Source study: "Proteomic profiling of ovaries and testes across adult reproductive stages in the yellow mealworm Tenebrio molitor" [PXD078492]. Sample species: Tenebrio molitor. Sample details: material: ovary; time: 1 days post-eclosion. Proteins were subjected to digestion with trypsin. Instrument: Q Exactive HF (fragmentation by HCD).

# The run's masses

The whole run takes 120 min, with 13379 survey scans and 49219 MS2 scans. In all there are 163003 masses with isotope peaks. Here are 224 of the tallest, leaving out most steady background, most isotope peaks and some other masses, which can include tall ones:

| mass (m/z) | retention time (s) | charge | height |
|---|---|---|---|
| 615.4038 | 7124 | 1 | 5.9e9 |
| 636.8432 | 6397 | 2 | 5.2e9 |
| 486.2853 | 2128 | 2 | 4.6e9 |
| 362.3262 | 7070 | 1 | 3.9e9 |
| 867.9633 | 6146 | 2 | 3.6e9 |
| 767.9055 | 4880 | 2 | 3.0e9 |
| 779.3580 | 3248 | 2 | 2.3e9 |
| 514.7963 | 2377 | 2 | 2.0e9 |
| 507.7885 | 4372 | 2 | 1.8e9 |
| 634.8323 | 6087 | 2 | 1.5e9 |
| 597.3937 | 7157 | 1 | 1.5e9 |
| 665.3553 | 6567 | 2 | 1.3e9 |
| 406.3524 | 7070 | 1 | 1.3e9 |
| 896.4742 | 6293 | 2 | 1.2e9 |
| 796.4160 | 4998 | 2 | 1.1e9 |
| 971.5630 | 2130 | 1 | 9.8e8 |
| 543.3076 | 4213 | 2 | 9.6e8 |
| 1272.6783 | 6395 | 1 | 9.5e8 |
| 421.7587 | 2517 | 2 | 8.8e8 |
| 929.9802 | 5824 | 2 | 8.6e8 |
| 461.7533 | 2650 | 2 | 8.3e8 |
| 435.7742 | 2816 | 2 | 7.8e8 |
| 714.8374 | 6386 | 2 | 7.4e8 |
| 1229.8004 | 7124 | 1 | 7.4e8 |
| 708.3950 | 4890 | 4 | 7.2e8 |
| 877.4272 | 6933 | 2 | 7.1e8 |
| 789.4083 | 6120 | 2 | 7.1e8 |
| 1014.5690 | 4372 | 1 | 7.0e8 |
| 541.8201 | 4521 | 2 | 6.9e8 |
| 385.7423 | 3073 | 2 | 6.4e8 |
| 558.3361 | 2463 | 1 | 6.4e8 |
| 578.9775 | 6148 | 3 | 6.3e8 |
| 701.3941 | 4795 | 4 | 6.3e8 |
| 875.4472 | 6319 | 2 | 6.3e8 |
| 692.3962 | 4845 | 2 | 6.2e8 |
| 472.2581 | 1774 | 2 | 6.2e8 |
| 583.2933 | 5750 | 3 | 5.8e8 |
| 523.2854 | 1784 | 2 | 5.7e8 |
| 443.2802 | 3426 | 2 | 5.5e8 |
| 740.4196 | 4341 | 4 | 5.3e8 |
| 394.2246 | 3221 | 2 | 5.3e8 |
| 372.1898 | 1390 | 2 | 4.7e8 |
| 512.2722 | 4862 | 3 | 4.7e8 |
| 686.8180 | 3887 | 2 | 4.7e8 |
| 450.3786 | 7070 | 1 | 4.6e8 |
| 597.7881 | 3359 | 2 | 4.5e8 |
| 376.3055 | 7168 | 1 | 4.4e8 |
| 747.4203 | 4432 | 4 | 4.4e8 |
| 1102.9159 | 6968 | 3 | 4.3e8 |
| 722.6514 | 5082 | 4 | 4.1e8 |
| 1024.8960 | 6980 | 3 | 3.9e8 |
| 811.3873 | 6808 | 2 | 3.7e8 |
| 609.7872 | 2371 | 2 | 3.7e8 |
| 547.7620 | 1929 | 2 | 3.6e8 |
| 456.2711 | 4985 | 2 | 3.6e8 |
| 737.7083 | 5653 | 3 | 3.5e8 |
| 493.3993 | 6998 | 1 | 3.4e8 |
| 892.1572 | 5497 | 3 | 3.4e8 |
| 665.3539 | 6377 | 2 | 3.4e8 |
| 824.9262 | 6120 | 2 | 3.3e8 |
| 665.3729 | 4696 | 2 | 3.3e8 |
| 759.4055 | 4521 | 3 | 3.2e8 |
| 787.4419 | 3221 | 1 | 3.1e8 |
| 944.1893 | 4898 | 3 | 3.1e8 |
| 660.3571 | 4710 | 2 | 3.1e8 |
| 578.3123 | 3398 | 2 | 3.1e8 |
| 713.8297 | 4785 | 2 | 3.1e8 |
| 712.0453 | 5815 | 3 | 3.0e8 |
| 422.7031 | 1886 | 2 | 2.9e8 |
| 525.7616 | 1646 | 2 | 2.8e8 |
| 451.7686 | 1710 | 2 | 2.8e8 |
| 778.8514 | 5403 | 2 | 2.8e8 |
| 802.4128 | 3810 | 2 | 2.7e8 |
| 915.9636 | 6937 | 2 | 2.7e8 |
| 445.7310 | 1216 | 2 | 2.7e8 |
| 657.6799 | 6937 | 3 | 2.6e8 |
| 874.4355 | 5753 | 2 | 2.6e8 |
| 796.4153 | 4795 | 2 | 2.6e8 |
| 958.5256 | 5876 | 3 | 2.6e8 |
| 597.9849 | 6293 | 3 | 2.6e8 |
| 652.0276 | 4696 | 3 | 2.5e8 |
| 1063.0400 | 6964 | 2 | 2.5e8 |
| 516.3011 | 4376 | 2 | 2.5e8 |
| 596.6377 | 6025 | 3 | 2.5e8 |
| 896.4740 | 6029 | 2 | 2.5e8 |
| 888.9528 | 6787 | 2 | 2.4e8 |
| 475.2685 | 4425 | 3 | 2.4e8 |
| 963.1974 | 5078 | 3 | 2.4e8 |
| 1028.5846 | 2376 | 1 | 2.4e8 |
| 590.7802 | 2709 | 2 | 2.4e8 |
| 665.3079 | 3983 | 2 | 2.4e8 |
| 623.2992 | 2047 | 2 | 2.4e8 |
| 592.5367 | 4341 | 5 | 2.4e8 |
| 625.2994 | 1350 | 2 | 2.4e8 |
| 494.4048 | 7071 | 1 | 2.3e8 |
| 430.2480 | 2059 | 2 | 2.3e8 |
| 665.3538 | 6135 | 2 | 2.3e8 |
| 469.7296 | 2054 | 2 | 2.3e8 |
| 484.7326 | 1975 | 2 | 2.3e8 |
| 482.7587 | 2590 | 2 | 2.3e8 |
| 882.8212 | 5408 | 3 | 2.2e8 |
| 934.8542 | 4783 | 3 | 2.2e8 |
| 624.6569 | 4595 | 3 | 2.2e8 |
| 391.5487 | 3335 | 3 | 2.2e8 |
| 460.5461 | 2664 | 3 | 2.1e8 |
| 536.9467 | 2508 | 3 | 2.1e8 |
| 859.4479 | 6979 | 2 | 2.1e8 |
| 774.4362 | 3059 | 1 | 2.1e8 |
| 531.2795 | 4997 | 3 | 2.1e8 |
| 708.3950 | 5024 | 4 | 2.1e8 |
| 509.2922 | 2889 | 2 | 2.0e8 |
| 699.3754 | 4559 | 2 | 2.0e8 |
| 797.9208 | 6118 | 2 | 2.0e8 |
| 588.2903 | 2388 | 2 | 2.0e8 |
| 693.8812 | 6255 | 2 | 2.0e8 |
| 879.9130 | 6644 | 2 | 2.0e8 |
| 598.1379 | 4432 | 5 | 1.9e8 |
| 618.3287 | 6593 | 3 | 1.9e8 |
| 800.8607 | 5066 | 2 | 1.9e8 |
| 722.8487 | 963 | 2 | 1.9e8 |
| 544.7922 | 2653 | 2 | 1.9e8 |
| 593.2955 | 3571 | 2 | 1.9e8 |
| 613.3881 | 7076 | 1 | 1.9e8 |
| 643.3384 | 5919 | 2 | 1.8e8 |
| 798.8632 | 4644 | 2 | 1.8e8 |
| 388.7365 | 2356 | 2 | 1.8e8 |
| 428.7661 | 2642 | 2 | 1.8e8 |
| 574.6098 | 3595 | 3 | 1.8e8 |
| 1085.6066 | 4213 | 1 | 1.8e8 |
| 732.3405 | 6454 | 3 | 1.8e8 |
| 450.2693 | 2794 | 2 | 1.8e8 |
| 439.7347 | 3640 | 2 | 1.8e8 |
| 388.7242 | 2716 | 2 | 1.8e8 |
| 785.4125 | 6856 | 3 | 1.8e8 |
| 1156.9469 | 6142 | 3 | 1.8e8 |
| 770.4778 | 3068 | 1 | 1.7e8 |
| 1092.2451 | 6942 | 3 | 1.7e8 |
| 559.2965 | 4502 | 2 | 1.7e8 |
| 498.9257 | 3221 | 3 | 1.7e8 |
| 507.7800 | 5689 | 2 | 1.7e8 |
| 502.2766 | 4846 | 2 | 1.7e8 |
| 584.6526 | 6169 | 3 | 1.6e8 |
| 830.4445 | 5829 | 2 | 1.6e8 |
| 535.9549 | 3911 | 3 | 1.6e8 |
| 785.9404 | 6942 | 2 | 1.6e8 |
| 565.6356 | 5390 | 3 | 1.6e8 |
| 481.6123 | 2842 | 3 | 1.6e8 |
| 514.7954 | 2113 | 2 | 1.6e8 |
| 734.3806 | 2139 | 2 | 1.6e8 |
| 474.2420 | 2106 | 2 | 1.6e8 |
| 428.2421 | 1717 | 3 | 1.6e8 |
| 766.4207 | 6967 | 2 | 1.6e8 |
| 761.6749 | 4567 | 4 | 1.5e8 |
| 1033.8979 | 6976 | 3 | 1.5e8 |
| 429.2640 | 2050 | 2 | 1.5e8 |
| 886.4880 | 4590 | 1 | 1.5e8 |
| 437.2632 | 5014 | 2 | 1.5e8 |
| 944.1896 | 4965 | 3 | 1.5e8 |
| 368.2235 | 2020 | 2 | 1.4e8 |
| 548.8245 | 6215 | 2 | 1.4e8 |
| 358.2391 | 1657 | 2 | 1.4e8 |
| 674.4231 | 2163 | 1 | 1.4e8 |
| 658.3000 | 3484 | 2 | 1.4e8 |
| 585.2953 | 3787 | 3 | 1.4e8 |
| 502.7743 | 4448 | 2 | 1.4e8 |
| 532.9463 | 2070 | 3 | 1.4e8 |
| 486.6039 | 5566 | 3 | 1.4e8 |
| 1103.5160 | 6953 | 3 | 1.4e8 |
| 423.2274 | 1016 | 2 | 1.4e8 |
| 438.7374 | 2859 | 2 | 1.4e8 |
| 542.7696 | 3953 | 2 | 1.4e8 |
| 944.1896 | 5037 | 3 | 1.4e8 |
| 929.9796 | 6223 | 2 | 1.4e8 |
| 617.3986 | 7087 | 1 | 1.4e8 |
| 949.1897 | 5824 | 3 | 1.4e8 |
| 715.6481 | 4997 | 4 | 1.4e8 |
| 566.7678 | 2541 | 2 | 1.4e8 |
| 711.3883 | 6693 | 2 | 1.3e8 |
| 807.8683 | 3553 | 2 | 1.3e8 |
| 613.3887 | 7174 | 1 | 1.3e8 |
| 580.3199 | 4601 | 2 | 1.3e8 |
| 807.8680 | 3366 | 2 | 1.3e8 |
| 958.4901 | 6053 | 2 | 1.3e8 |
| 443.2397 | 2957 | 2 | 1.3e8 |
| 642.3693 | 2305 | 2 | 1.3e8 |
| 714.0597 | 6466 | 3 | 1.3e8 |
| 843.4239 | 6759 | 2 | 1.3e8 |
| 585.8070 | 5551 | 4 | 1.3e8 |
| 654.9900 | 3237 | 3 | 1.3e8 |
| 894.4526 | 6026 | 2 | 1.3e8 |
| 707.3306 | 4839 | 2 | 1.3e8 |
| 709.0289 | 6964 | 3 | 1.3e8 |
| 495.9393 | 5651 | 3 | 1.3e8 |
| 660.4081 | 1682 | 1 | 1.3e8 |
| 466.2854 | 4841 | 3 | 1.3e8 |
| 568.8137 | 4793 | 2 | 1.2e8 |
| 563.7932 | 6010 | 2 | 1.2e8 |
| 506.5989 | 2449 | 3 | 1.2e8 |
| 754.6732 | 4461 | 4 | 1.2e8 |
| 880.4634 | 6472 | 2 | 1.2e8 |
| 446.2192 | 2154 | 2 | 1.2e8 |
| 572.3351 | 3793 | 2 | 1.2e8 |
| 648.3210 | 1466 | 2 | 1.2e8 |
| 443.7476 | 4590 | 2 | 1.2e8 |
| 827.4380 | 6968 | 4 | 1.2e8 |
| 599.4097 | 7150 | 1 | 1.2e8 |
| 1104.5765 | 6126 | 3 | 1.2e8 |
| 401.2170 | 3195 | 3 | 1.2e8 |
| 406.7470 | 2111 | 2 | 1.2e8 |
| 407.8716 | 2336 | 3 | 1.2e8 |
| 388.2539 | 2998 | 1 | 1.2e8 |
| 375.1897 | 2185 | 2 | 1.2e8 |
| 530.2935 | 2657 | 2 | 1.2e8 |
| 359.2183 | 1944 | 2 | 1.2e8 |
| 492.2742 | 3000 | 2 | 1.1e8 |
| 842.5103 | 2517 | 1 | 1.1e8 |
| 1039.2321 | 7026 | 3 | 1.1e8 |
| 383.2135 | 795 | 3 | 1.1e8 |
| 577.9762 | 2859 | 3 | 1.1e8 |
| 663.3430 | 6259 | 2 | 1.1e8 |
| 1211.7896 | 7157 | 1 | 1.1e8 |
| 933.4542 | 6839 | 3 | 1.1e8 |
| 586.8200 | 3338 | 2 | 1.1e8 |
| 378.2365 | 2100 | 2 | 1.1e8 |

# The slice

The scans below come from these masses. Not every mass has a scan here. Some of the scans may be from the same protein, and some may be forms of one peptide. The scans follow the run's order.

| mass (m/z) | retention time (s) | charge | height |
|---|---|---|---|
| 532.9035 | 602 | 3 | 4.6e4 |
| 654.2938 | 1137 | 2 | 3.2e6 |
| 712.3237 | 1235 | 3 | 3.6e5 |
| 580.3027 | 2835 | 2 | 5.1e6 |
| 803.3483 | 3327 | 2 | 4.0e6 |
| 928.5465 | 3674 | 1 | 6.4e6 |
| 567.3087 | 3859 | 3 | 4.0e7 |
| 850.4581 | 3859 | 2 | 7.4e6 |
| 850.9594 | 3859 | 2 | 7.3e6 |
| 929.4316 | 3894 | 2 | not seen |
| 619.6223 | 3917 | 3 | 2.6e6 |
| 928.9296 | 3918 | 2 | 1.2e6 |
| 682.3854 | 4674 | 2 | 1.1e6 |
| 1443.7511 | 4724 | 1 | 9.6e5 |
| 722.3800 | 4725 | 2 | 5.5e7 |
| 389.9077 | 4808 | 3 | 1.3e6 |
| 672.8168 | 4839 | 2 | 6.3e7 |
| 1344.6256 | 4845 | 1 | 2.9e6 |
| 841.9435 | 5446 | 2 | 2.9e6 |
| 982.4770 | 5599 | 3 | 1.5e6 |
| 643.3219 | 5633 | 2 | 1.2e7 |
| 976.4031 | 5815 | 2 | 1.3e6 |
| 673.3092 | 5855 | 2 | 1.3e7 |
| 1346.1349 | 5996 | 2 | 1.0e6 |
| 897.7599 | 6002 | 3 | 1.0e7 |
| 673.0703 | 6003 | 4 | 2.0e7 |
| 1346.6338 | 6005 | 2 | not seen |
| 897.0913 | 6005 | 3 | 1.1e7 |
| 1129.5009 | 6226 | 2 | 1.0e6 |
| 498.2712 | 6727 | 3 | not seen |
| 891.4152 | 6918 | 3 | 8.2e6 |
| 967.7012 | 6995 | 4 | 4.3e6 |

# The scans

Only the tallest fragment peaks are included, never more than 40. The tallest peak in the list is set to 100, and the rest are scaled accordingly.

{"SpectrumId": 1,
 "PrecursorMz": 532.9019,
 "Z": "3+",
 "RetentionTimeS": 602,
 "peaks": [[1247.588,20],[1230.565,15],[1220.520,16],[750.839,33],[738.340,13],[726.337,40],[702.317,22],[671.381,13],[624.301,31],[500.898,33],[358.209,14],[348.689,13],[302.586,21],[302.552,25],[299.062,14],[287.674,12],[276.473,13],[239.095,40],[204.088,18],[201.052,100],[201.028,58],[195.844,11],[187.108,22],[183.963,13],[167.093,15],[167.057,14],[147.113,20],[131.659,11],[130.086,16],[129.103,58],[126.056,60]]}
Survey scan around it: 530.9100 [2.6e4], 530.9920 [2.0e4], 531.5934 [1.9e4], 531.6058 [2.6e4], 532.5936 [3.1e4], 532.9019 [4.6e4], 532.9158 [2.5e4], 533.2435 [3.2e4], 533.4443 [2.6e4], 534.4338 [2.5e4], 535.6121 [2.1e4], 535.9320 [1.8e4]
Ranked matches: unidentified

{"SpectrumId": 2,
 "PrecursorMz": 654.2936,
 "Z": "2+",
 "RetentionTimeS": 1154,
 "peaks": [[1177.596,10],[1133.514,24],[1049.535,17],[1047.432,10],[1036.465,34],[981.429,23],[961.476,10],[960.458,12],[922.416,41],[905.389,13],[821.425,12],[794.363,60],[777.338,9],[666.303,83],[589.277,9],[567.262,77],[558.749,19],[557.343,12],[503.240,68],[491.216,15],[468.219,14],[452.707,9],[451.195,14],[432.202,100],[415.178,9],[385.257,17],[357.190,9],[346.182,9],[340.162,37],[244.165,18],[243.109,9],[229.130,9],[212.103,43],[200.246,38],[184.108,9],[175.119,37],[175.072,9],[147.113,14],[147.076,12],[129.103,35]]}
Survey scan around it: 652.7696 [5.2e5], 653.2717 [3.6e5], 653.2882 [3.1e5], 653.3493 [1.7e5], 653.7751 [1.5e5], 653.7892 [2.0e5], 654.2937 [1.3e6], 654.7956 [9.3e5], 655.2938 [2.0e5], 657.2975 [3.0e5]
Ranked matches:
- SSPNQQYAPC[+57.0215]R (almost certain)
Source protein: Uncharacterized protein (GEV33_011426, A0A8J6L8X9)
Marked peaks:
147.076	a2
175.072	b2
175.119	y1
184.108	int PN-CO
212.103	int PN
243.109	int NQ
340.162	int PNQ
415.178	y3-NH3
432.202	y3
468.219	int PNQQ
503.240	y4
558.749	y9-NH3²⁺
567.262	y9²⁺
666.303	y5
777.338	y6-NH3
794.363	y6
905.389	y7-NH3
922.416	y7
1036.465	y8
1133.514	y9

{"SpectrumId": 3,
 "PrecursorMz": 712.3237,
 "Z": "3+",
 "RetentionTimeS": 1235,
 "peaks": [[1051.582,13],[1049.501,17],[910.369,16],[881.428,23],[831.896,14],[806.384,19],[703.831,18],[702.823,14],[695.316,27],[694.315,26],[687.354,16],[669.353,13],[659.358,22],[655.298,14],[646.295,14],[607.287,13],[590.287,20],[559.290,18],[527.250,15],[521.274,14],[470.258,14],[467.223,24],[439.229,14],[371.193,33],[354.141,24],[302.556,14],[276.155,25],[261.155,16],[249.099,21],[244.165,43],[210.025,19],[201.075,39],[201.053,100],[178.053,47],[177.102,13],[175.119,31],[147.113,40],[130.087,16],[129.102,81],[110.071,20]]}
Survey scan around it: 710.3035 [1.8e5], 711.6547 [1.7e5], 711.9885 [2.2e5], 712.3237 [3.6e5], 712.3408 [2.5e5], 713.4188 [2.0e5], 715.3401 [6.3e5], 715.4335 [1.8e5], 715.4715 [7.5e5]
Ranked matches: no confident match

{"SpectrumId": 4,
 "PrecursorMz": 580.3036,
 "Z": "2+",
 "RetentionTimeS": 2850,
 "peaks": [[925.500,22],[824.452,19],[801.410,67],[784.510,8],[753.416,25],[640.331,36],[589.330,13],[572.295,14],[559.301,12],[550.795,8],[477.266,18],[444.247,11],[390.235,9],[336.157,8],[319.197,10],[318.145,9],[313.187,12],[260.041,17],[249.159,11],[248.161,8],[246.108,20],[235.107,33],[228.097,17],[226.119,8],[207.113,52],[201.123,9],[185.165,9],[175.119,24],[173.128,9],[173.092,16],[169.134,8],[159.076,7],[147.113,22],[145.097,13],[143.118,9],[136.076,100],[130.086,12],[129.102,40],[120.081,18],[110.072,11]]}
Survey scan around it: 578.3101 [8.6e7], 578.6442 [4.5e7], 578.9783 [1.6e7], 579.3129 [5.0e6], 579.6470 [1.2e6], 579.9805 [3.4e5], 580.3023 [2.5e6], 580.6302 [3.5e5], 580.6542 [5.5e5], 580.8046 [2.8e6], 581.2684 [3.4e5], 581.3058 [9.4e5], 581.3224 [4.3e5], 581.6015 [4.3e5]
Ranked matches:
- SGTIPDETLAR (more likely than not)
Source protein: Amidase domain-containing protein (GEV33_011042, A0A8J6L965), if the peptide is right
Marked peaks:
175.119	y1
228.097	b3-H2O
246.108	b3
572.295	y5-NH3
589.330	y5
801.410	y7

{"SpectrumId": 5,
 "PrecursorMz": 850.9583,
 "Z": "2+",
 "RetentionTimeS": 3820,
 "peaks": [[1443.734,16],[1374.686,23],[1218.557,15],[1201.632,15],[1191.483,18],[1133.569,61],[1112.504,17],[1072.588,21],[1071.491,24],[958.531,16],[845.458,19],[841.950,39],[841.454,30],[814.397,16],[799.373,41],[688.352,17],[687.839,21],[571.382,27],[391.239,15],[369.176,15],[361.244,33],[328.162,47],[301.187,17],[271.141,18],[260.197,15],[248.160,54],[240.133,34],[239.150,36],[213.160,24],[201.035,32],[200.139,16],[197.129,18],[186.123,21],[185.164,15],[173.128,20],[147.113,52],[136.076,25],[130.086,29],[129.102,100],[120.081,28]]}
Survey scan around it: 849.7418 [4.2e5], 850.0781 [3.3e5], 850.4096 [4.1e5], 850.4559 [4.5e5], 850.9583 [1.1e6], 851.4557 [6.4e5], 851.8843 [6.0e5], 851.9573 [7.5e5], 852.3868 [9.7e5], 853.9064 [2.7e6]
Ranked matches:
- QKELENLC[+57.0215]NPIITK at M+1 (almost certain)
Source protein: Heat shock 70 kDa protein cognate 4 (GEV33_012327, A0A8J6H9Z3)
Marked peaks:
129.102	y1-H2O
130.086	y1-NH3
147.113	y1
239.150	b2-H2O
240.133	b2-NH3
248.160	y2
361.244	y3
369.176	b3-NH3
571.382	y5
841.454	parent-H2O²⁺
841.950	parent-NH3²⁺
845.458	y7
958.531	y8
1072.588	y9
1112.504	b9-NH3
1201.632	y10
1443.734	y12

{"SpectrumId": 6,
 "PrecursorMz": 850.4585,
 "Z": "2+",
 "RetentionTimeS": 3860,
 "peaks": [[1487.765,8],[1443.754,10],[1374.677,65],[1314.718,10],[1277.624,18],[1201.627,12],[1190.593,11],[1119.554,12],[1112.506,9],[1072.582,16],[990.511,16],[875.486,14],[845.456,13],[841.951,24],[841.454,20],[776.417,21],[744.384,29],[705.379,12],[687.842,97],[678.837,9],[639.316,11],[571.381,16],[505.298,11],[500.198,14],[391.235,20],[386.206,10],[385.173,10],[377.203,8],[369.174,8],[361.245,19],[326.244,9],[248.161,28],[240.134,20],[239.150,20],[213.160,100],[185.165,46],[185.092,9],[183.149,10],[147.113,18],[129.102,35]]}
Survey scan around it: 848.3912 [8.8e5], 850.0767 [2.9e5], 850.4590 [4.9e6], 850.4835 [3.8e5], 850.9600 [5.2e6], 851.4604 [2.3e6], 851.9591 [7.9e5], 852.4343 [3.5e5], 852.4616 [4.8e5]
Ranked matches:
- QKELENLC[+57.0215]NPIITK (almost certain)
Source protein: Heat shock 70 kDa protein cognate 4 (GEV33_012327, A0A8J6H9Z3)
Marked peaks:
129.102	y1-H2O
147.113	y1
239.150	b2-H2O
240.134	b2-NH3
248.161	y2
361.245	y3
369.174	b3-NH3
386.206	b3
571.381	y5
841.454	parent-H2O²⁺
841.951	parent-NH3²⁺
845.456	y7
1072.582	y9
1112.506	b9-NH3
1201.627	y10
1314.718	y11
1443.754	y12

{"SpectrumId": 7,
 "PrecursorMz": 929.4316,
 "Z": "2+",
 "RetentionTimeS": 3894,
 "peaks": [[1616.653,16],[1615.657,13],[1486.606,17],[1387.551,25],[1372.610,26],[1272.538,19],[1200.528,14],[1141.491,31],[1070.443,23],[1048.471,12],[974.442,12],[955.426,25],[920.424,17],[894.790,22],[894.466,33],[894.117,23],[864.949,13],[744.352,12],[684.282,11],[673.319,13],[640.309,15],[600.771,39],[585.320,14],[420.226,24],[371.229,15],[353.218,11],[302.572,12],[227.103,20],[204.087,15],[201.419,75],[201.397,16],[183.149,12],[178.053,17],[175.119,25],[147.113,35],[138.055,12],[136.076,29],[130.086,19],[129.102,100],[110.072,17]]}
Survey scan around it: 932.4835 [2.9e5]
Ranked matches:
- KLEVDMADNNSGYC[+57.0215]IK at M+1 (almost certain)
Source protein: Protein SET (GEV33_007046, A0A8J6HIZ5)
Marked peaks:
129.102	y1-H2O
130.086	y1-NH3
136.076	imm Y
147.113	y1
353.218	b3-H2O
371.229	b3
420.226	y3
585.320	b5
600.771	b11-NH3²⁺
640.309	y5
920.424	parent-NH3²⁺
955.426	y8
1070.443	y9
1141.491	y10
1200.528	b11-NH3
1272.538	y11
1387.551	y12
1486.606	y13
1615.657	y14
1616.653	y14+i

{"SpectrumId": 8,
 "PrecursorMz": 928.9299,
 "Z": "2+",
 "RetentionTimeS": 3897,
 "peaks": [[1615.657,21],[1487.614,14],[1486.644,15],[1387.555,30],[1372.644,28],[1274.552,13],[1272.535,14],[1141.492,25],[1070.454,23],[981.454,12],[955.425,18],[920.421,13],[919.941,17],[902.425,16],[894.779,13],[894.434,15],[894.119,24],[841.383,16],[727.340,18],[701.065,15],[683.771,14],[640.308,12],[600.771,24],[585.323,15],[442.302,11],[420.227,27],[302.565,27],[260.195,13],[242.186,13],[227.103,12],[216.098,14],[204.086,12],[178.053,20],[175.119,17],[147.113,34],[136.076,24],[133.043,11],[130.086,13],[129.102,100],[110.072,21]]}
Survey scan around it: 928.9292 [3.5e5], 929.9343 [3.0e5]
Ranked matches:
- KLEVDMADNNSGYC[+57.0215]IK (almost certain)
Source protein: Protein SET (GEV33_007046, A0A8J6HIZ5)
Marked peaks:
129.102	y1-H2O
130.086	y1-NH3
133.043	imm C(cam)
136.076	imm Y
147.113	y1
242.186	b2
260.195	y2
420.227	y3
585.323	b5
600.771	b11-NH3²⁺
640.308	y5
727.340	y6
841.383	y7
902.425	b8
920.421	parent-NH3²⁺
955.425	y8
1070.454	y9
1141.492	y10
1272.535	y11
1274.552	b12
1387.555	y12
1486.644	y13
1615.657	y14

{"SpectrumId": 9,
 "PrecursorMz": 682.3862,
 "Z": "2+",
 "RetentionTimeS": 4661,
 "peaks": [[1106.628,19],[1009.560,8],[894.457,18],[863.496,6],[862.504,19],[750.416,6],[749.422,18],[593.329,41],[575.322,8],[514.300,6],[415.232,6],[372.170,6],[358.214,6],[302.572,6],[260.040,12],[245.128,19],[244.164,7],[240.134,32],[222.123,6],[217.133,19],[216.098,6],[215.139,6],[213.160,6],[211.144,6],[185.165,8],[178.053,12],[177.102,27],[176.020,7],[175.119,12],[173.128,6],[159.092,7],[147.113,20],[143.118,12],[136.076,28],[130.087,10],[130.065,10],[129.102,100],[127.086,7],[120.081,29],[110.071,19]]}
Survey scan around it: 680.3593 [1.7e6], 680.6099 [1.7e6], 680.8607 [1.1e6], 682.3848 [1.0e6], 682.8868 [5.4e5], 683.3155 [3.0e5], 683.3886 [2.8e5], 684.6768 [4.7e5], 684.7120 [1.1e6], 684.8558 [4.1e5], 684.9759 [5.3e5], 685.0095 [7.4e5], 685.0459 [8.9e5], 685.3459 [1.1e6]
Ranked matches:
- EKPFLGVPFTTK (almost certain)
Source protein: Amidase domain-containing protein (GEV33_011042, A0A8J6L965)
Marked peaks:
120.081	imm F
129.102	y1-H2O
130.087	y1-NH3
147.113	y1
240.134	b2-H2O
358.214	int PFL
415.232	int PFLG
514.300	int PFLGV
575.322	y5-H2O
593.329	y5
749.422	y7
862.504	y8
1009.560	y9
1106.628	y10

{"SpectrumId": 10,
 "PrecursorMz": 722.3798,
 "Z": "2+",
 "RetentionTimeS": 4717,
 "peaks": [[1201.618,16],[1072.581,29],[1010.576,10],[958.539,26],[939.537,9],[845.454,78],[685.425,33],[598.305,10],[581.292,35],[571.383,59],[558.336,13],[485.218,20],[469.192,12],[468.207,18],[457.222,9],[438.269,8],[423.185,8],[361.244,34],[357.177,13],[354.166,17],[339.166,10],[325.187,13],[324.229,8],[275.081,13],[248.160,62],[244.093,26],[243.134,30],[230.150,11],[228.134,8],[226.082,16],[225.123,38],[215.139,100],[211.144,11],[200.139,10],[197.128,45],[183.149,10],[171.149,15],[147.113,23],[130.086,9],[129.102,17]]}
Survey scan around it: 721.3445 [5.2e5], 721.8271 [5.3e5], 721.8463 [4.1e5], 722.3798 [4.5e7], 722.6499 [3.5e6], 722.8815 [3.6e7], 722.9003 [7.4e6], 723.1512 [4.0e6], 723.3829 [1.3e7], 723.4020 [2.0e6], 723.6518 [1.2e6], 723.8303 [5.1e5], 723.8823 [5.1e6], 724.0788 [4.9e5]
Against scan 6, the neutral mass is about 256.16 Da lighter. Recurring here: scan 6's y1, y2, y3, y5, y7, y9 and y10.
Ranked matches:
- ELENLC[+57.0215]NPIITK (almost certain)
Source protein: Heat shock 70 kDa protein cognate 4 (GEV33_012327, A0A8J6H9Z3)
Marked peaks:
129.102	y1-H2O
130.086	y1-NH3
147.113	y1
183.149	int PI-CO
200.139	int NL-CO
211.144	int PI
215.139	a2
225.123	b2-H2O
226.082	int EN-H2O
228.134	int NL
230.150	y2-H2O
243.134	b2
244.093	int EN
248.160	y2
275.081	int C[+57.0215]N
324.229	int PII
325.187	int NPI
339.166	int LEN-H2O
354.166	b3-H2O
357.177	int LEN
361.244	y3
438.269	int NPII
468.207	b4-H2O
469.192	b4-NH3
485.218	int LC[+57.0215]NP
571.383	y5
581.292	b5-H2O
685.425	y6
845.454	y7
958.539	y8
1072.581	y9
1201.618	y10

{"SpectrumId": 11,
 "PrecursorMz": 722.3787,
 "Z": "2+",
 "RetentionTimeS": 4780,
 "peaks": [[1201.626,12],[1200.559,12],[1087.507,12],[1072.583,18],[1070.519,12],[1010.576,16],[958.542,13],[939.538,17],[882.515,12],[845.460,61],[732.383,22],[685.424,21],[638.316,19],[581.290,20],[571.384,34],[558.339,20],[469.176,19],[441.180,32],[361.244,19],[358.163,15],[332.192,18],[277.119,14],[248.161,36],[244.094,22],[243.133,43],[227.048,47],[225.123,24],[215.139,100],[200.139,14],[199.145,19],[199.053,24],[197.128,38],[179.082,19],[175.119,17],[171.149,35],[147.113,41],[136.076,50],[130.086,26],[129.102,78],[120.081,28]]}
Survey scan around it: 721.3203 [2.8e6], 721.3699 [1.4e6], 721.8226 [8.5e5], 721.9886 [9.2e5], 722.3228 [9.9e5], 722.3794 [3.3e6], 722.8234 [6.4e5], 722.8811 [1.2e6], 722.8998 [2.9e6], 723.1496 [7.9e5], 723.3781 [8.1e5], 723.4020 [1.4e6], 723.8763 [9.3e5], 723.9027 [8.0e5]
Same precursor as scan 10. Recurring here: that scan's y2, y3, y5, y6, y7, y8, y9 and y10.
Ranked matches:
- ELENLC[+57.0215]NPIITK (almost certain)
Source protein: Heat shock 70 kDa protein cognate 4 (GEV33_012327, A0A8J6H9Z3)
Marked peaks:
129.102	y1-H2O
130.086	y1-NH3
147.113	y1
215.139	a2
225.123	b2-H2O
243.133	b2
244.094	int EN
248.161	y2
361.244	y3
571.384	y5
581.290	b5-H2O
685.424	y6
845.460	y7
958.542	y8
1072.583	y9
1201.626	y10

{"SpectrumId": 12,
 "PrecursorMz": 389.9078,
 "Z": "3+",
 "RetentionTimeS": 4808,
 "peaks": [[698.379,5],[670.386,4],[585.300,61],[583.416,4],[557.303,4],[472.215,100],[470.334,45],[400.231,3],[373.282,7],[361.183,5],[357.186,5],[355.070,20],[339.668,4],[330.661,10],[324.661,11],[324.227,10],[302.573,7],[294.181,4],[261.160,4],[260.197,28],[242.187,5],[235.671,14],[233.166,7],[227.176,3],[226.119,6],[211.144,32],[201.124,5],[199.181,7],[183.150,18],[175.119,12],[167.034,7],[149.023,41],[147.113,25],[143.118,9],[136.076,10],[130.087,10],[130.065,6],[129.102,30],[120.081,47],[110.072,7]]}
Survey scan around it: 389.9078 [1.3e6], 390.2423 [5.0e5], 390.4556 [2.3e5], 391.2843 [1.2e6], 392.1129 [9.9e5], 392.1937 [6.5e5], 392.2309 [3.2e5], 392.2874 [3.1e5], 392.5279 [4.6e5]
Ranked matches:
- RAEDLLPLLK (almost certain)
Source protein: Amidase domain-containing protein (GEV33_011042, A0A8J6L965)
Marked peaks:
129.102	y1-H2O
130.087	y1-NH3
147.113	y1
183.150	int LP-CO
199.181	int LL-CO
211.144	int LP
227.176	int LL
235.671	y4²⁺
242.187	y2-H2O
260.197	y2
324.227	int LLP
357.186	b3
373.282	y3
470.334	y4
472.215	b4
557.303	a5
583.416	y5
585.300	b5
670.386	a6
698.379	b6

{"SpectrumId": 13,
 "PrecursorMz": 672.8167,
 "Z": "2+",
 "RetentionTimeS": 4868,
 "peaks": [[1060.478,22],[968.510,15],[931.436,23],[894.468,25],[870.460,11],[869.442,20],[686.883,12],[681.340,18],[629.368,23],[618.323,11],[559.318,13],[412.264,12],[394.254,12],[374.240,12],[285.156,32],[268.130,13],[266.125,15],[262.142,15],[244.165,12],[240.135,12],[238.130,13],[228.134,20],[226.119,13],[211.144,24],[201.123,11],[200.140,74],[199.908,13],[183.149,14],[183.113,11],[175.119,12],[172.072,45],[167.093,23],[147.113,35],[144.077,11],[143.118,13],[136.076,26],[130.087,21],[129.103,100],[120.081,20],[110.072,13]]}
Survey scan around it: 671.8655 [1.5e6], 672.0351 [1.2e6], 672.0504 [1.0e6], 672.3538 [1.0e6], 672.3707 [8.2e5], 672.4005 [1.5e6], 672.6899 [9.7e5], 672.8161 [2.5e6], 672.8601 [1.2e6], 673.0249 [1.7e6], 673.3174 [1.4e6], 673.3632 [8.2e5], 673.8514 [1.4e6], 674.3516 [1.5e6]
Ranked matches:
- NGLESYC[+57.0215]FNIK (almost certain)
Source protein: Heat shock 70 kDa protein cognate 4 (GEV33_012327, A0A8J6H9Z3)
Marked peaks:
120.081	imm F
129.103	y1-H2O
130.087	y1-NH3
136.076	imm Y
144.077	a2
147.113	y1
172.072	b2
268.130	b3-NH3
285.156	b3
374.240	y3
681.340	y5
931.436	y7
1060.478	y8

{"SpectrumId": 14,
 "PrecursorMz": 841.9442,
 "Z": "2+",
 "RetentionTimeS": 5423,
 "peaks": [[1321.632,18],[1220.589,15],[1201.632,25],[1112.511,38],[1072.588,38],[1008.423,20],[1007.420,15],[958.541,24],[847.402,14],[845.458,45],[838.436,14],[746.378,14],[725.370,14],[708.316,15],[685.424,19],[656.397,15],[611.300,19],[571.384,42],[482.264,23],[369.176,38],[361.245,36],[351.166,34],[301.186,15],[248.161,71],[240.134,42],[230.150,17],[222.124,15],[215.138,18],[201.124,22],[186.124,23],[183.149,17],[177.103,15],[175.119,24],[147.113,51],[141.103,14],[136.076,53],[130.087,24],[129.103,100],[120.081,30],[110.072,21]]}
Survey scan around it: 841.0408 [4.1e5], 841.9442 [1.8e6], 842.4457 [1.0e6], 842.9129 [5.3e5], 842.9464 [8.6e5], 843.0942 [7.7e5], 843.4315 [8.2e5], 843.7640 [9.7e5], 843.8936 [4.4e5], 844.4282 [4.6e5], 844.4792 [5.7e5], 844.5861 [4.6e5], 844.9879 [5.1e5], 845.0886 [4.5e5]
Compared with scan 6, the neutral mass is about 17.03 Da lighter. Recurring here: that scan's y1, y2, y3, y5, y7, y9 and y10. Shifted by that mass: that scan's b3 to 369.176.
Ranked matches:
- [-17.0265]-QKELENLC[+57.0215]NPIITK (almost certain)
Source protein: Heat shock 70 kDa protein cognate 4 (GEV33_012327, A0A8J6H9Z3)
Marked peaks:
129.103	y1-H2O
130.087	y1-NH3
147.113	y1
215.138	int IT
222.124	b2-H2O
230.150	y2-H2O
240.134	b2
248.161	y2
351.166	b3-H2O
361.245	y3
369.176	b3
482.264	b4
571.384	y5
611.300	b5
685.424	y6
708.316	b6-NH3
838.436	b7
845.458	y7
958.541	y8
1072.588	y9
1112.511	b9
1201.632	y10

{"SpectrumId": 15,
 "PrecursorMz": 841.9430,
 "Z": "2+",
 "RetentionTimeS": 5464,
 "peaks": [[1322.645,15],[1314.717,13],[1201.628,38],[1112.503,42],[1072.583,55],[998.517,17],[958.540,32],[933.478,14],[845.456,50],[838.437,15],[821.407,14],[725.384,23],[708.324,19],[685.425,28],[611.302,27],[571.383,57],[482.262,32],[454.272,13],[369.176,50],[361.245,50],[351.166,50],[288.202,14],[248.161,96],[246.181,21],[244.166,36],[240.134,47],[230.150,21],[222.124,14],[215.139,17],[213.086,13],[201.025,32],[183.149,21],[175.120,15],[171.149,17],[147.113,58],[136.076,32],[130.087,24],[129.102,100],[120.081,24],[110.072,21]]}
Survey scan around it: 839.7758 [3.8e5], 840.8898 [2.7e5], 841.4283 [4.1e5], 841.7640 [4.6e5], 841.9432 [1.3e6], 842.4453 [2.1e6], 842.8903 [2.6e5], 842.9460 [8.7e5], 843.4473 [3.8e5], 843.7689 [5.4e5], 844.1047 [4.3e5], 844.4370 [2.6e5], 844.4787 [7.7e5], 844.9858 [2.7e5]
Same precursor as scan 14. The peaks in common include scan 14's y2, y3, y5, y6, y7, y8, y9 and y10.
Ranked matches:
- [-17.0265]-QKELENLC[+57.0215]NPIITK (almost certain)
Source protein: Heat shock 70 kDa protein cognate 4 (GEV33_012327, A0A8J6H9Z3)
Marked peaks:
129.102	y1-H2O
130.087	y1-NH3
147.113	y1
215.139	int IT
222.124	b2-H2O
230.150	y2-H2O
240.134	b2
248.161	y2
351.166	b3-H2O
361.245	y3
369.176	b3
482.262	b4
571.383	y5
611.302	b5
685.425	y6
708.324	b6-NH3
821.407	b7-NH3
838.437	b7
845.456	y7
958.540	y8
1072.583	y9
1112.503	b9
1201.628	y10
1314.717	y11
1322.645	b11

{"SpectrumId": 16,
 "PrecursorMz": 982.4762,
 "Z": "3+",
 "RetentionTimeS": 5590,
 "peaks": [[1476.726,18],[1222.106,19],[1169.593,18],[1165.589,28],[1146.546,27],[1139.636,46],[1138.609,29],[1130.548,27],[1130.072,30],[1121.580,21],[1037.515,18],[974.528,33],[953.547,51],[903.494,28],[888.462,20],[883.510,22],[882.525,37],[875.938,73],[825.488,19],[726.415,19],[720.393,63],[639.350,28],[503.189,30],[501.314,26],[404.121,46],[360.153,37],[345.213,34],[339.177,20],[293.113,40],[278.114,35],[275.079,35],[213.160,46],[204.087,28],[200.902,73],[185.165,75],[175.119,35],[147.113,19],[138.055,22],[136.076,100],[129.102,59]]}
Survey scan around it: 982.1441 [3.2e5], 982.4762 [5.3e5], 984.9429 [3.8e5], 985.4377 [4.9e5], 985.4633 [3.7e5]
Ranked matches:
- C[+57.0215]NEVIAWLDANQLAEKEEYEHKQK (highly likely)
Source protein: Heat shock 70 kDa protein cognate 4 (GEV33_012327, A0A8J6H9Z3)
Marked peaks:
129.102	y1-H2O
136.076	imm Y
147.113	y1
275.079	b2
404.121	b3
503.189	b4
1222.106	y20²⁺

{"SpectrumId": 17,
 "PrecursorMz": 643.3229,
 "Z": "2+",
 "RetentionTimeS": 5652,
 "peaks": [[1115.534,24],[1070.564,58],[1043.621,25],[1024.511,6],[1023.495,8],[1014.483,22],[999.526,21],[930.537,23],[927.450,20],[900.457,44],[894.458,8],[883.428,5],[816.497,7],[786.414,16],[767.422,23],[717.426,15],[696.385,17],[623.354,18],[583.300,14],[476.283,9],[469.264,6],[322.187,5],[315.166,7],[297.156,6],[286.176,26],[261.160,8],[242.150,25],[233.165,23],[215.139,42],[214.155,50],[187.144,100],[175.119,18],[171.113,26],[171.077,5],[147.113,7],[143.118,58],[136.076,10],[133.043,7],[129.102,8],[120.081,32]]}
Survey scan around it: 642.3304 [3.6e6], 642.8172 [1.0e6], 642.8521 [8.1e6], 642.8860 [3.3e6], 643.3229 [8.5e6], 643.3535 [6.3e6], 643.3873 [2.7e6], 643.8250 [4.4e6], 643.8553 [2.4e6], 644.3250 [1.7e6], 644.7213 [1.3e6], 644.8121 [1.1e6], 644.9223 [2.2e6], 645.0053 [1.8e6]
Ranked matches:
- AVTSC[+57.0215]ALNFFR (almost certain)
Source protein: Uncharacterized protein (GEV33_011426, A0A8J6L8X9)
Marked peaks:
120.081	imm F
133.043	imm C(cam)
143.118	a2
171.113	b2
175.119	y1
322.187	y2
583.300	y4
696.385	y5
767.422	y6
927.450	y7
1014.483	y8
1115.534	y9
Likely also present: TIAVNYFSTLR/2 at m/z 642.85, with b2 215.139, b3 286.176, y4 476.283, y5 623.354, y6 786.414, y7 900.457, y8 999.526, y9 1070.564

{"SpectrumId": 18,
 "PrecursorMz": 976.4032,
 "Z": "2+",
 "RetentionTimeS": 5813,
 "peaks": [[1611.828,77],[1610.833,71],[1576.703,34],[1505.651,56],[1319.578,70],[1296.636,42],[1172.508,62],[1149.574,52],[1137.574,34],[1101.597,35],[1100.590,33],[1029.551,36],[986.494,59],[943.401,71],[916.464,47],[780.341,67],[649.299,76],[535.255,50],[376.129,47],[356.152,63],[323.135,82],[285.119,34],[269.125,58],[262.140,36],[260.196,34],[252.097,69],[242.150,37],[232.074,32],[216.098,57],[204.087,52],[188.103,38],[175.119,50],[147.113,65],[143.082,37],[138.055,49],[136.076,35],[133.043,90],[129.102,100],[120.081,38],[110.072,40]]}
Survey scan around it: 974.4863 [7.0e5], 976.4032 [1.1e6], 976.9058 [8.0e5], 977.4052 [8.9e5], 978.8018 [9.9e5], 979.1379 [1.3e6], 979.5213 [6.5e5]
Ranked matches:
- NTC[+57.0215]AGEFTQYMNC[+57.0215]LDK (almost certain)
Source protein: Uncharacterized protein (GEV33_011426, A0A8J6L8X9)
Marked peaks:
120.081	imm F
129.102	y1-H2O
133.043	imm C(cam)
136.076	imm Y
147.113	y1
188.103	a2
216.098	b2
262.140	y2
376.129	b3
535.255	y4
649.299	y5
780.341	y6
943.401	y7
1172.508	y9
1319.578	y10
1505.651	y12

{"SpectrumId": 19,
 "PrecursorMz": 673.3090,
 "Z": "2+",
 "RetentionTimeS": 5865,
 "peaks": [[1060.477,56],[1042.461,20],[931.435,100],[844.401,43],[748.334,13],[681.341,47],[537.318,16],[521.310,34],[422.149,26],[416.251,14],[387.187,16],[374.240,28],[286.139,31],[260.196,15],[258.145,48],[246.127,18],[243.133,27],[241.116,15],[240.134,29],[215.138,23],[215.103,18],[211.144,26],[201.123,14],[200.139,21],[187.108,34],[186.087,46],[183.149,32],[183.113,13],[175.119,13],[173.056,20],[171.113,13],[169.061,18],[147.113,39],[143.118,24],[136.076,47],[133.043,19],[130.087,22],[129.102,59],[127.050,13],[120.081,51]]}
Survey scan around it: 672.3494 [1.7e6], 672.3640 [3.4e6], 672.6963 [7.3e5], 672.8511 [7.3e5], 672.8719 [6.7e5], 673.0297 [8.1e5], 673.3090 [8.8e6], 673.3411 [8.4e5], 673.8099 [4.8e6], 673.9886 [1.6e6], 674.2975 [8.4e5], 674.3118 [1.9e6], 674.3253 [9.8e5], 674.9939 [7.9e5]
Relative to scan 13, this peptide measures about 0.98 Da heavier. The peaks in common include that scan's y1, y3, y5, y7 and y8. Moved by the same mass: scan 13's b2 to 173.056, b3 to 286.139.
Ranked matches:
- N[+0.9840]GLESYC[+57.0215]FNIK (almost certain)
Source protein: Heat shock 70 kDa protein cognate 4 (GEV33_012327, A0A8J6H9Z3)
Marked peaks:
120.081	imm F
129.102	y1-H2O
130.087	y1-NH3
133.043	imm C(cam)
136.076	imm Y
143.118	int GL-CO
147.113	y1
171.113	int GL
173.056	b2
215.138	int LE-CO
243.133	int LE
258.145	a3
260.196	y2
286.139	b3
374.240	y3
387.187	int GLES
422.149	int C[+57.0215]FN
521.310	y4
681.341	y5
844.401	y6
931.435	y7
1042.461	y8-H2O
1060.477	y8

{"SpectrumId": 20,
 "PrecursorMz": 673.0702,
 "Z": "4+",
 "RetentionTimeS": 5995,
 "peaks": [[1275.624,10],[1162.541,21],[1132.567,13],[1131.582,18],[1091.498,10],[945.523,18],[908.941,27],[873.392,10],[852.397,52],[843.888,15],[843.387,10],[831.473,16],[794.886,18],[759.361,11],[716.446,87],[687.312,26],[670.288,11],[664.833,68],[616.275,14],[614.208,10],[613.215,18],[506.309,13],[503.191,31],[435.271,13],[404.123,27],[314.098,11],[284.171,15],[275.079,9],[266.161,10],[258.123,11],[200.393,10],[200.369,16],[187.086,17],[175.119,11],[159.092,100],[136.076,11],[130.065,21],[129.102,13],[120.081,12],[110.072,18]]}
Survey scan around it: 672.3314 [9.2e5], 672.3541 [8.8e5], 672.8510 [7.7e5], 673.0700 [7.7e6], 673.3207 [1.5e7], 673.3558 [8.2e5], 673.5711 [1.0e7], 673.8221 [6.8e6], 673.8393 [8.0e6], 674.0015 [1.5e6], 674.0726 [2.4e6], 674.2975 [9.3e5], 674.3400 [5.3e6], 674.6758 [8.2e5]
Relative to scan 16, the neutral mass is about 256.16 Da lighter. The peaks in common include scan 16's b2, b3 and b4.
Ranked matches:
- C[+57.0215]NEVIAWLDANQLAEKEEYEHK (almost certain)
Source protein: Heat shock 70 kDa protein cognate 4 (GEV33_012327, A0A8J6H9Z3)
Marked peaks:
110.072	imm H
129.102	y1-H2O
136.076	imm Y
159.092	imm W
258.123	int AW
266.161	y2-H2O
275.079	b2
284.171	y2
404.123	b3
503.191	b4
616.275	b5
670.288	b6-NH3
687.312	b6
759.361	y12²⁺
794.886	y13²⁺
843.387	y14-H2O²⁺
843.888	y14-NH3²⁺
852.397	y14²⁺
873.392	b7
908.941	y15²⁺
1091.498	y8
1162.541	y9
1275.624	y10
Likely also present: QSDANDPLAFLR/2 at m/z 673.84, with y1 175.119, y3 435.271, y4 506.309, y6 716.446, y7 831.473, y10 1131.582

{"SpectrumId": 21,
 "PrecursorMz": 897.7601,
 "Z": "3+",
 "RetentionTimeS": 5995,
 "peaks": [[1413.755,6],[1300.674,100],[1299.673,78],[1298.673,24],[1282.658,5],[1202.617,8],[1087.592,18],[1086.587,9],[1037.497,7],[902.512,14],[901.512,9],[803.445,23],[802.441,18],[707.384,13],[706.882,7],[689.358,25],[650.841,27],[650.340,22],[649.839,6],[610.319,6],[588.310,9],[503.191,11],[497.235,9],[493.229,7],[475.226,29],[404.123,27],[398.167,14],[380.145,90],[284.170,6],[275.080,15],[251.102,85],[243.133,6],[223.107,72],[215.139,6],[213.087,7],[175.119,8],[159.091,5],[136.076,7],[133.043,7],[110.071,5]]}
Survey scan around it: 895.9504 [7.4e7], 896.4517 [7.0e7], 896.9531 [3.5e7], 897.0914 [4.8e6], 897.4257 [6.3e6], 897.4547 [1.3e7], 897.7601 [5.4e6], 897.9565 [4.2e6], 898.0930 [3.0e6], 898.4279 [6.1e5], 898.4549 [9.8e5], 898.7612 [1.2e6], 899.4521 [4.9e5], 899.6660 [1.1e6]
Ranked matches:
- C[+57.0215]NEVIAWLDANQLAEKEEYEHK at M+2 (about even)
Source protein: Heat shock 70 kDa protein cognate 4 (GEV33_012327, A0A8J6H9Z3), if the peptide is right
Marked peaks:
110.071	imm H
133.043	a1
136.076	imm Y
159.091	imm W
275.080	b2
284.170	y2
404.123	b3
503.191	b4
1037.497	y17²⁺

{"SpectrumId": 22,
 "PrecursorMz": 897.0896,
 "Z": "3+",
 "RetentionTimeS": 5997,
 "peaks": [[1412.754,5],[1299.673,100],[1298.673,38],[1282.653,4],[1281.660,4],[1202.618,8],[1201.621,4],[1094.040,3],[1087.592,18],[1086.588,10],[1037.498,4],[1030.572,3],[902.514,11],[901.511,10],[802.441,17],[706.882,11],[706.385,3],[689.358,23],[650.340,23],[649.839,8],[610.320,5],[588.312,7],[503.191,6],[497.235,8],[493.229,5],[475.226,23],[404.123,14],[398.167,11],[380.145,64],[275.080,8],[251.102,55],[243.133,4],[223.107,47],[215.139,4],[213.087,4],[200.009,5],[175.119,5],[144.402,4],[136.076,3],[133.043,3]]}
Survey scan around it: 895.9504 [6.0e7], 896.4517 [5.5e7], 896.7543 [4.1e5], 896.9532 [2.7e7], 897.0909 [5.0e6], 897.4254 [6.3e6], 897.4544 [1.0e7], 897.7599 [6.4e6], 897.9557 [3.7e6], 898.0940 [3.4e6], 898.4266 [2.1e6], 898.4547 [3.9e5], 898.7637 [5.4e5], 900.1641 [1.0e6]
Same neutral mass as scan 20, at another charge and at about the same time. The peaks in common include that scan's b2, b3 and b4.
Ranked matches:
- C[+57.0215]NEVIAWLDANQLAEKEEYEHK (about even)
Source protein: Heat shock 70 kDa protein cognate 4 (GEV33_012327, A0A8J6H9Z3), if the peptide is right
Marked peaks:
133.043	a1
136.076	imm Y
275.080	b2
404.123	b3
503.191	b4
1037.498	y17²⁺
1094.040	y18²⁺

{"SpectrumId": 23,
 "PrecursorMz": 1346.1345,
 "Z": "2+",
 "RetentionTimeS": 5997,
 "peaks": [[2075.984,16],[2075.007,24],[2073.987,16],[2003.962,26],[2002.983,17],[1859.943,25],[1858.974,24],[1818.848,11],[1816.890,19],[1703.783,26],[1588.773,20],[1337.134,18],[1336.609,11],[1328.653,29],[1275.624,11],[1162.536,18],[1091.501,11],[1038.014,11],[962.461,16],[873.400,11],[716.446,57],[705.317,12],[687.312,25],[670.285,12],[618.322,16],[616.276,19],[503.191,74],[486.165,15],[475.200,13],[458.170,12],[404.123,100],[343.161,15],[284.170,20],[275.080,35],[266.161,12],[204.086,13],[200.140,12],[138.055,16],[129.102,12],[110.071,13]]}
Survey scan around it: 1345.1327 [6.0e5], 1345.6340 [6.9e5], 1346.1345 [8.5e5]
Ranked matches:
- C[+57.0215]NEVIAWLDANQLAEKEEYEHK at M+2 (almost certain)
Source protein: Heat shock 70 kDa protein cognate 4 (GEV33_012327, A0A8J6H9Z3)
Marked peaks:
110.071	imm H
129.102	y1-H2O
266.161	y2-H2O
275.080	b2
284.170	y2
343.161	int NEV
404.123	b3
475.200	a4
486.165	b4-NH3
503.191	b4
616.276	b5
670.285	b6-NH3
687.312	b6
705.317	y5
873.400	b7
962.461	y7
1091.501	y8
1162.536	y9
1275.624	y10
1336.609	parent-NH3²⁺
1588.773	y13
1703.783	y14
1816.890	y15
2073.987	y17
2075.007	y17+i

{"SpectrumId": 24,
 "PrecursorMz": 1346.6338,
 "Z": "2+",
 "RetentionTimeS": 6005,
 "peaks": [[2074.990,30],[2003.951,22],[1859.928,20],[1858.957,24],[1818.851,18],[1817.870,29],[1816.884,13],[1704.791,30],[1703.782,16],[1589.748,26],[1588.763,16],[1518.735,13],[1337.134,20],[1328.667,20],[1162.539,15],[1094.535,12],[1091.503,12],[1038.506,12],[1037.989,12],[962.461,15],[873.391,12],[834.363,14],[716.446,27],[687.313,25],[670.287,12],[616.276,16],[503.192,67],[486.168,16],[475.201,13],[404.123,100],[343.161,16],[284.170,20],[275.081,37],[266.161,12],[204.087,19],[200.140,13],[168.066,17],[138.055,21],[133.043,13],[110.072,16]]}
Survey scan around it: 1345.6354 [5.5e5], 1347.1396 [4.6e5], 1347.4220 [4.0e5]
Ranked matches:
- C[+57.0215]NEVIAWLDAN[+0.9840]QLAEKEEYEHK at M+2 (more likely than not)
- C[+57.0215]NEVIAWLDANQ[+0.9840]LAEKEEYEHK at M+2 (less likely)
Source protein: Heat shock 70 kDa protein cognate 4 (GEV33_012327, A0A8J6H9Z3)
Marked peaks, taking the likeliest candidate:
110.072	imm H
133.043	a1
266.161	y2-H2O
275.081	b2
284.170	y2
343.161	int NEV
404.123	b3
475.201	a4
486.168	b4-NH3
503.192	b4
616.276	b5
670.287	b6-NH3
687.313	b6
834.363	y6
873.391	b7
962.461	y7
1037.989	y17²⁺
1091.503	y8
1094.535	y18²⁺
1162.539	y9
1589.748	y13
1704.791	y14
1817.870	y15
2003.951	y16
2074.990	y17

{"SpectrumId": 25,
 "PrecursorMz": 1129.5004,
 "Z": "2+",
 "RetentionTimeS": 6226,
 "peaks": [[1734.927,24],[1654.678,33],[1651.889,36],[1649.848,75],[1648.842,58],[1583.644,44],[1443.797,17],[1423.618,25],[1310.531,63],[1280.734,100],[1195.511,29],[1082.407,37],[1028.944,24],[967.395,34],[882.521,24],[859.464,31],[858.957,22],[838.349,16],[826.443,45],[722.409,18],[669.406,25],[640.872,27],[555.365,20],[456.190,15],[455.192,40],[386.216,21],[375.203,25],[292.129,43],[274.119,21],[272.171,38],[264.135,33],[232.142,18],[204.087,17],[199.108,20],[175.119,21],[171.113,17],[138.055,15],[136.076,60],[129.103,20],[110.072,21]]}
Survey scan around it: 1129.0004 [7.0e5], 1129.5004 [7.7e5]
Ranked matches: none found

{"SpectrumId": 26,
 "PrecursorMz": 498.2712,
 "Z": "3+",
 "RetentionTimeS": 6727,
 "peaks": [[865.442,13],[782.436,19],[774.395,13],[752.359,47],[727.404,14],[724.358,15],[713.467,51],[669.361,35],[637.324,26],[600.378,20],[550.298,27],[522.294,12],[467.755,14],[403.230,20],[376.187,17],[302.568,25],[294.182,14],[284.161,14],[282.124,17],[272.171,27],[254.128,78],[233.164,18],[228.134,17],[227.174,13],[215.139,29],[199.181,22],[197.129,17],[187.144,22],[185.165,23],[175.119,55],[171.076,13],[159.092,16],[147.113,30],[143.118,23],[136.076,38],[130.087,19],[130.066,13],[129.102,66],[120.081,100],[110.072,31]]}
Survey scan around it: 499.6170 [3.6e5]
Ranked matches:
- ITSVQVLDSFIDR (almost certain)
Source protein: Amidase domain-containing protein (GEV33_011042, A0A8J6L965)
Marked peaks:
120.081	imm F
175.119	y1
187.144	a2
197.129	b2-H2O
215.139	b2
284.161	b3-H2O
376.187	int FID
403.230	y3
550.298	y4
637.324	y5
752.359	y6
865.442	y7

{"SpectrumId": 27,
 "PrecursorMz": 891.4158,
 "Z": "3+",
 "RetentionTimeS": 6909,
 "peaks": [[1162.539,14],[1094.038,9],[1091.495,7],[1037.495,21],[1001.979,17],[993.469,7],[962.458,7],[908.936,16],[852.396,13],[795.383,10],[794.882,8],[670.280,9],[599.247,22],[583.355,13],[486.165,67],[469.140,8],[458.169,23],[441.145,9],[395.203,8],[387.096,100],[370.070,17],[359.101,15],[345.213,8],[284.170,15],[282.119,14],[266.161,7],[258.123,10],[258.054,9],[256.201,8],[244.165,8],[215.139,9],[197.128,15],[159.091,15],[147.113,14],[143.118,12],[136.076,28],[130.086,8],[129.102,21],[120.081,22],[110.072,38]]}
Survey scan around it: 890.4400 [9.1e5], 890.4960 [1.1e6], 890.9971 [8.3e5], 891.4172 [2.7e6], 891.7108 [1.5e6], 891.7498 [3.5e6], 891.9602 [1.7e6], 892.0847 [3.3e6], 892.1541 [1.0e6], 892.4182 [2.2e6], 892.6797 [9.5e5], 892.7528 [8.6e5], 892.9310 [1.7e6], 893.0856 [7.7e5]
Relative to scan 20, the neutral mass is about 17.03 Da lighter. The peaks in common include scan 20's y2, y8, y9, y13²⁺, y14²⁺ and y15²⁺. Moved by the same mass: that scan's b2 to 258.054, b3 to 387.096, b4 to 486.165, b5 to 599.247, b6 to 670.280.
Ranked matches:
- C[+57.0215]N[-17.0265]EVIAWLDANQLAEKEEYEHK (more likely than not)
Source protein: Heat shock 70 kDa protein cognate 4 (GEV33_012327, A0A8J6H9Z3), if the peptide is right
Marked peaks:
110.072	imm H
129.102	y1-H2O
130.086	y1-NH3
136.076	imm Y
147.113	y1
159.091	imm W
258.054	b2
258.123	int AW
266.161	y2-H2O
284.170	y2
359.101	a3
370.070	b3-NH3
387.096	b3
395.203	y3-H2O
458.169	a4
469.140	b4-NH3
486.165	b4
599.247	b5
670.280	b6
794.882	y13²⁺
795.383	y13²⁺+i
852.396	y14²⁺
908.936	y15²⁺
962.458	y7
993.469	y16-NH3²⁺
1001.979	y16²⁺
1037.495	y17²⁺
1091.495	y8
1094.038	y18²⁺
1162.539	y9

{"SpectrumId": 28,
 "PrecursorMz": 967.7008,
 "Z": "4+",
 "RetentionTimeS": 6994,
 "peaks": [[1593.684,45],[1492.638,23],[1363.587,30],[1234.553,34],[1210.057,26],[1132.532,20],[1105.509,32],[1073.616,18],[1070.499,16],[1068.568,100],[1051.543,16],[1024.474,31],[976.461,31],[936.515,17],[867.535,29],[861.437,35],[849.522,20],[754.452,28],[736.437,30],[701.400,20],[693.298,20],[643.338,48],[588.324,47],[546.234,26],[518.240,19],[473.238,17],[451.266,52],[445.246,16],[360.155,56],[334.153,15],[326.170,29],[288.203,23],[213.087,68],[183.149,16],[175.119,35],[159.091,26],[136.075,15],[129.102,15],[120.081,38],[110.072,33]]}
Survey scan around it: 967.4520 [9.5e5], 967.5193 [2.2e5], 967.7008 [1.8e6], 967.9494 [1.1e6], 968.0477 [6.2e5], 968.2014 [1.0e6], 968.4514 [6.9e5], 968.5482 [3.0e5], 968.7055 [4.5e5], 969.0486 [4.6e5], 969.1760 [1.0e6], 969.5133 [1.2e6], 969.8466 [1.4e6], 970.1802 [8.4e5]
Ranked matches:
- IPDFWFTVFTGHPDLC[+57.0215]NILTEEEEDC[+57.0215]LHYLR at M+1 (almost certain)
Source protein: Protein SET (GEV33_007046, A0A8J6HIZ5)
Marked peaks:
110.072	imm H
120.081	imm F
136.075	imm Y
159.091	imm W
175.119	y1
183.149	a2
213.087	int PD
288.203	y2
326.170	b3
334.153	int FW
360.155	int PDF
445.246	a4
451.266	y3
473.238	b4
546.234	int PDFW
588.324	y4
693.298	int PDFWF
701.400	y5
861.437	y6
976.461	y7
1024.474	b17²⁺
1105.509	y8
1210.057	y19²⁺
1234.553	y9
1363.587	y10
1492.638	y11
1593.684	y12

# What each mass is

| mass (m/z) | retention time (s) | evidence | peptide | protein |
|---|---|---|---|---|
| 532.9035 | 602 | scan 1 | not assigned | - |
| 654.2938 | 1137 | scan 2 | SSPNQQYAPC[+57.0215]R | Uncharacterized protein (A0A8J6L8X9) |
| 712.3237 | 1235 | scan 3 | not assigned | - |
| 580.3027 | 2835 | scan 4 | SGTIPDETLAR (uncertain) | Amidase domain-containing protein (A0A8J6L965), if the peptide is right |
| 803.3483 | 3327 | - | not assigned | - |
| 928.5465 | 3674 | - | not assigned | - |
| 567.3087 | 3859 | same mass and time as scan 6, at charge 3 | QKELENLC[+57.0215]NPIITK | Heat shock 70 kDa protein cognate 4 (A0A8J6H9Z3) |
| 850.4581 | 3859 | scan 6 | QKELENLC[+57.0215]NPIITK | Heat shock 70 kDa protein cognate 4 (A0A8J6H9Z3) |
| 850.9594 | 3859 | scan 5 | QKELENLC[+57.0215]NPIITK at M+1 | Heat shock 70 kDa protein cognate 4 (A0A8J6H9Z3) |
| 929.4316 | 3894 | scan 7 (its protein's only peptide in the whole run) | KLEVDMADNNSGYC[+57.0215]IK at M+1 | Protein SET (A0A8J6HIZ5) (rests on one peptide) |
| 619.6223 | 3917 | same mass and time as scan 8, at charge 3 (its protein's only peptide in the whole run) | KLEVDMADNNSGYC[+57.0215]IK | Protein SET (A0A8J6HIZ5) (rests on one peptide) |
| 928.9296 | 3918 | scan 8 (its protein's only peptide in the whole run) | KLEVDMADNNSGYC[+57.0215]IK | Protein SET (A0A8J6HIZ5) (rests on one peptide) |
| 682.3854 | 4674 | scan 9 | EKPFLGVPFTTK | Amidase domain-containing protein (A0A8J6L965) |
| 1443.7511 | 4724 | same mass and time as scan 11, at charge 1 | ELENLC[+57.0215]NPIITK | Heat shock 70 kDa protein cognate 4 (A0A8J6H9Z3) |
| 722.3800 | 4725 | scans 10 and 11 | ELENLC[+57.0215]NPIITK | Heat shock 70 kDa protein cognate 4 (A0A8J6H9Z3) |
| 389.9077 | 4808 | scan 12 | RAEDLLPLLK | Amidase domain-containing protein (A0A8J6L965) |
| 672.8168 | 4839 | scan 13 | NGLESYC[+57.0215]FNIK | Heat shock 70 kDa protein cognate 4 (A0A8J6H9Z3) |
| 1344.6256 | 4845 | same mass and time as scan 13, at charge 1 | NGLESYC[+57.0215]FNIK | Heat shock 70 kDa protein cognate 4 (A0A8J6H9Z3) |
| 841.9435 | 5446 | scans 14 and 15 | [-17.0265]-QKELENLC[+57.0215]NPIITK | Heat shock 70 kDa protein cognate 4 (A0A8J6H9Z3) |
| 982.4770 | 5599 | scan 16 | C[+57.0215]NEVIAWLDANQLAEKEEYEHKQK | Heat shock 70 kDa protein cognate 4 (A0A8J6H9Z3) |
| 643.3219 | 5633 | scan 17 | AVTSC[+57.0215]ALNFFR | Uncharacterized protein (A0A8J6L8X9) |
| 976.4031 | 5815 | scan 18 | NTC[+57.0215]AGEFTQYMNC[+57.0215]LDK | Uncharacterized protein (A0A8J6L8X9) |
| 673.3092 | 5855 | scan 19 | N[+0.9840]GLESYC[+57.0215]FNIK | Heat shock 70 kDa protein cognate 4 (A0A8J6H9Z3) |
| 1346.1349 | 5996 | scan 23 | C[+57.0215]NEVIAWLDANQLAEKEEYEHK at M+2 | Heat shock 70 kDa protein cognate 4 (A0A8J6H9Z3) |
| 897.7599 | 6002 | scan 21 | C[+57.0215]NEVIAWLDANQLAEKEEYEHK at M+2 (uncertain) | Heat shock 70 kDa protein cognate 4 (A0A8J6H9Z3), if the peptide is right |
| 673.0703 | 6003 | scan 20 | C[+57.0215]NEVIAWLDANQLAEKEEYEHK | Heat shock 70 kDa protein cognate 4 (A0A8J6H9Z3) |
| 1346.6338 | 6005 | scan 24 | C[+57.0215]NEVIAWLDAN[+0.9840]QLAEKEEYEHK at M+2 (uncertain) | Heat shock 70 kDa protein cognate 4 (A0A8J6H9Z3) |
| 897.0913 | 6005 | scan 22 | C[+57.0215]NEVIAWLDANQLAEKEEYEHK (uncertain) | Heat shock 70 kDa protein cognate 4 (A0A8J6H9Z3), if the peptide is right |
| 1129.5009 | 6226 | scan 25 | not assigned | - |
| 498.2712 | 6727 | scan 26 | ITSVQVLDSFIDR | Amidase domain-containing protein (A0A8J6L965) |
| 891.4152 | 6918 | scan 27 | C[+57.0215]N[-17.0265]EVIAWLDANQLAEKEEYEHK (uncertain) | Heat shock 70 kDa protein cognate 4 (A0A8J6H9Z3), if the peptide is right |
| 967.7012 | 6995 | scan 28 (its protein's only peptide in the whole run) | IPDFWFTVFTGHPDLC[+57.0215]NILTEEEEDC[+57.0215]LHYLR at M+1 | Protein SET (A0A8J6HIZ5) (rests on one peptide) |

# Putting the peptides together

- Scans 2, 17 and 18: 3 peptides of Uncharacterized protein (GEV33_011426, A0A8J6L8X9). These scans cover residues 711-721 and 725-751 of its 822 residues.
- Scans 5, 6, 10, 11, 13, 14, 15, 16, 19, 20, 23 and 24: 5 peptides of Heat shock 70 kDa protein cognate 4 (GEV33_012327, A0A8J6H9Z3). These scans cover residues 994-1004 and 1028-1063 of its 1104 residues. Scans 21, 22 and 27 may belong here too.
- Scans 7, 8 and 28: 2 peptides of Protein SET (GEV33_007046, A0A8J6HIZ5). These scans cover residues 78-124 of its 253 residues.
- Scans 9, 12 and 26: 3 peptides of Amidase domain-containing protein (GEV33_011042, A0A8J6L965). These scans cover residues 59-71, 114-125 and 270-279 of its 524 residues. Scan 4 may belong here too.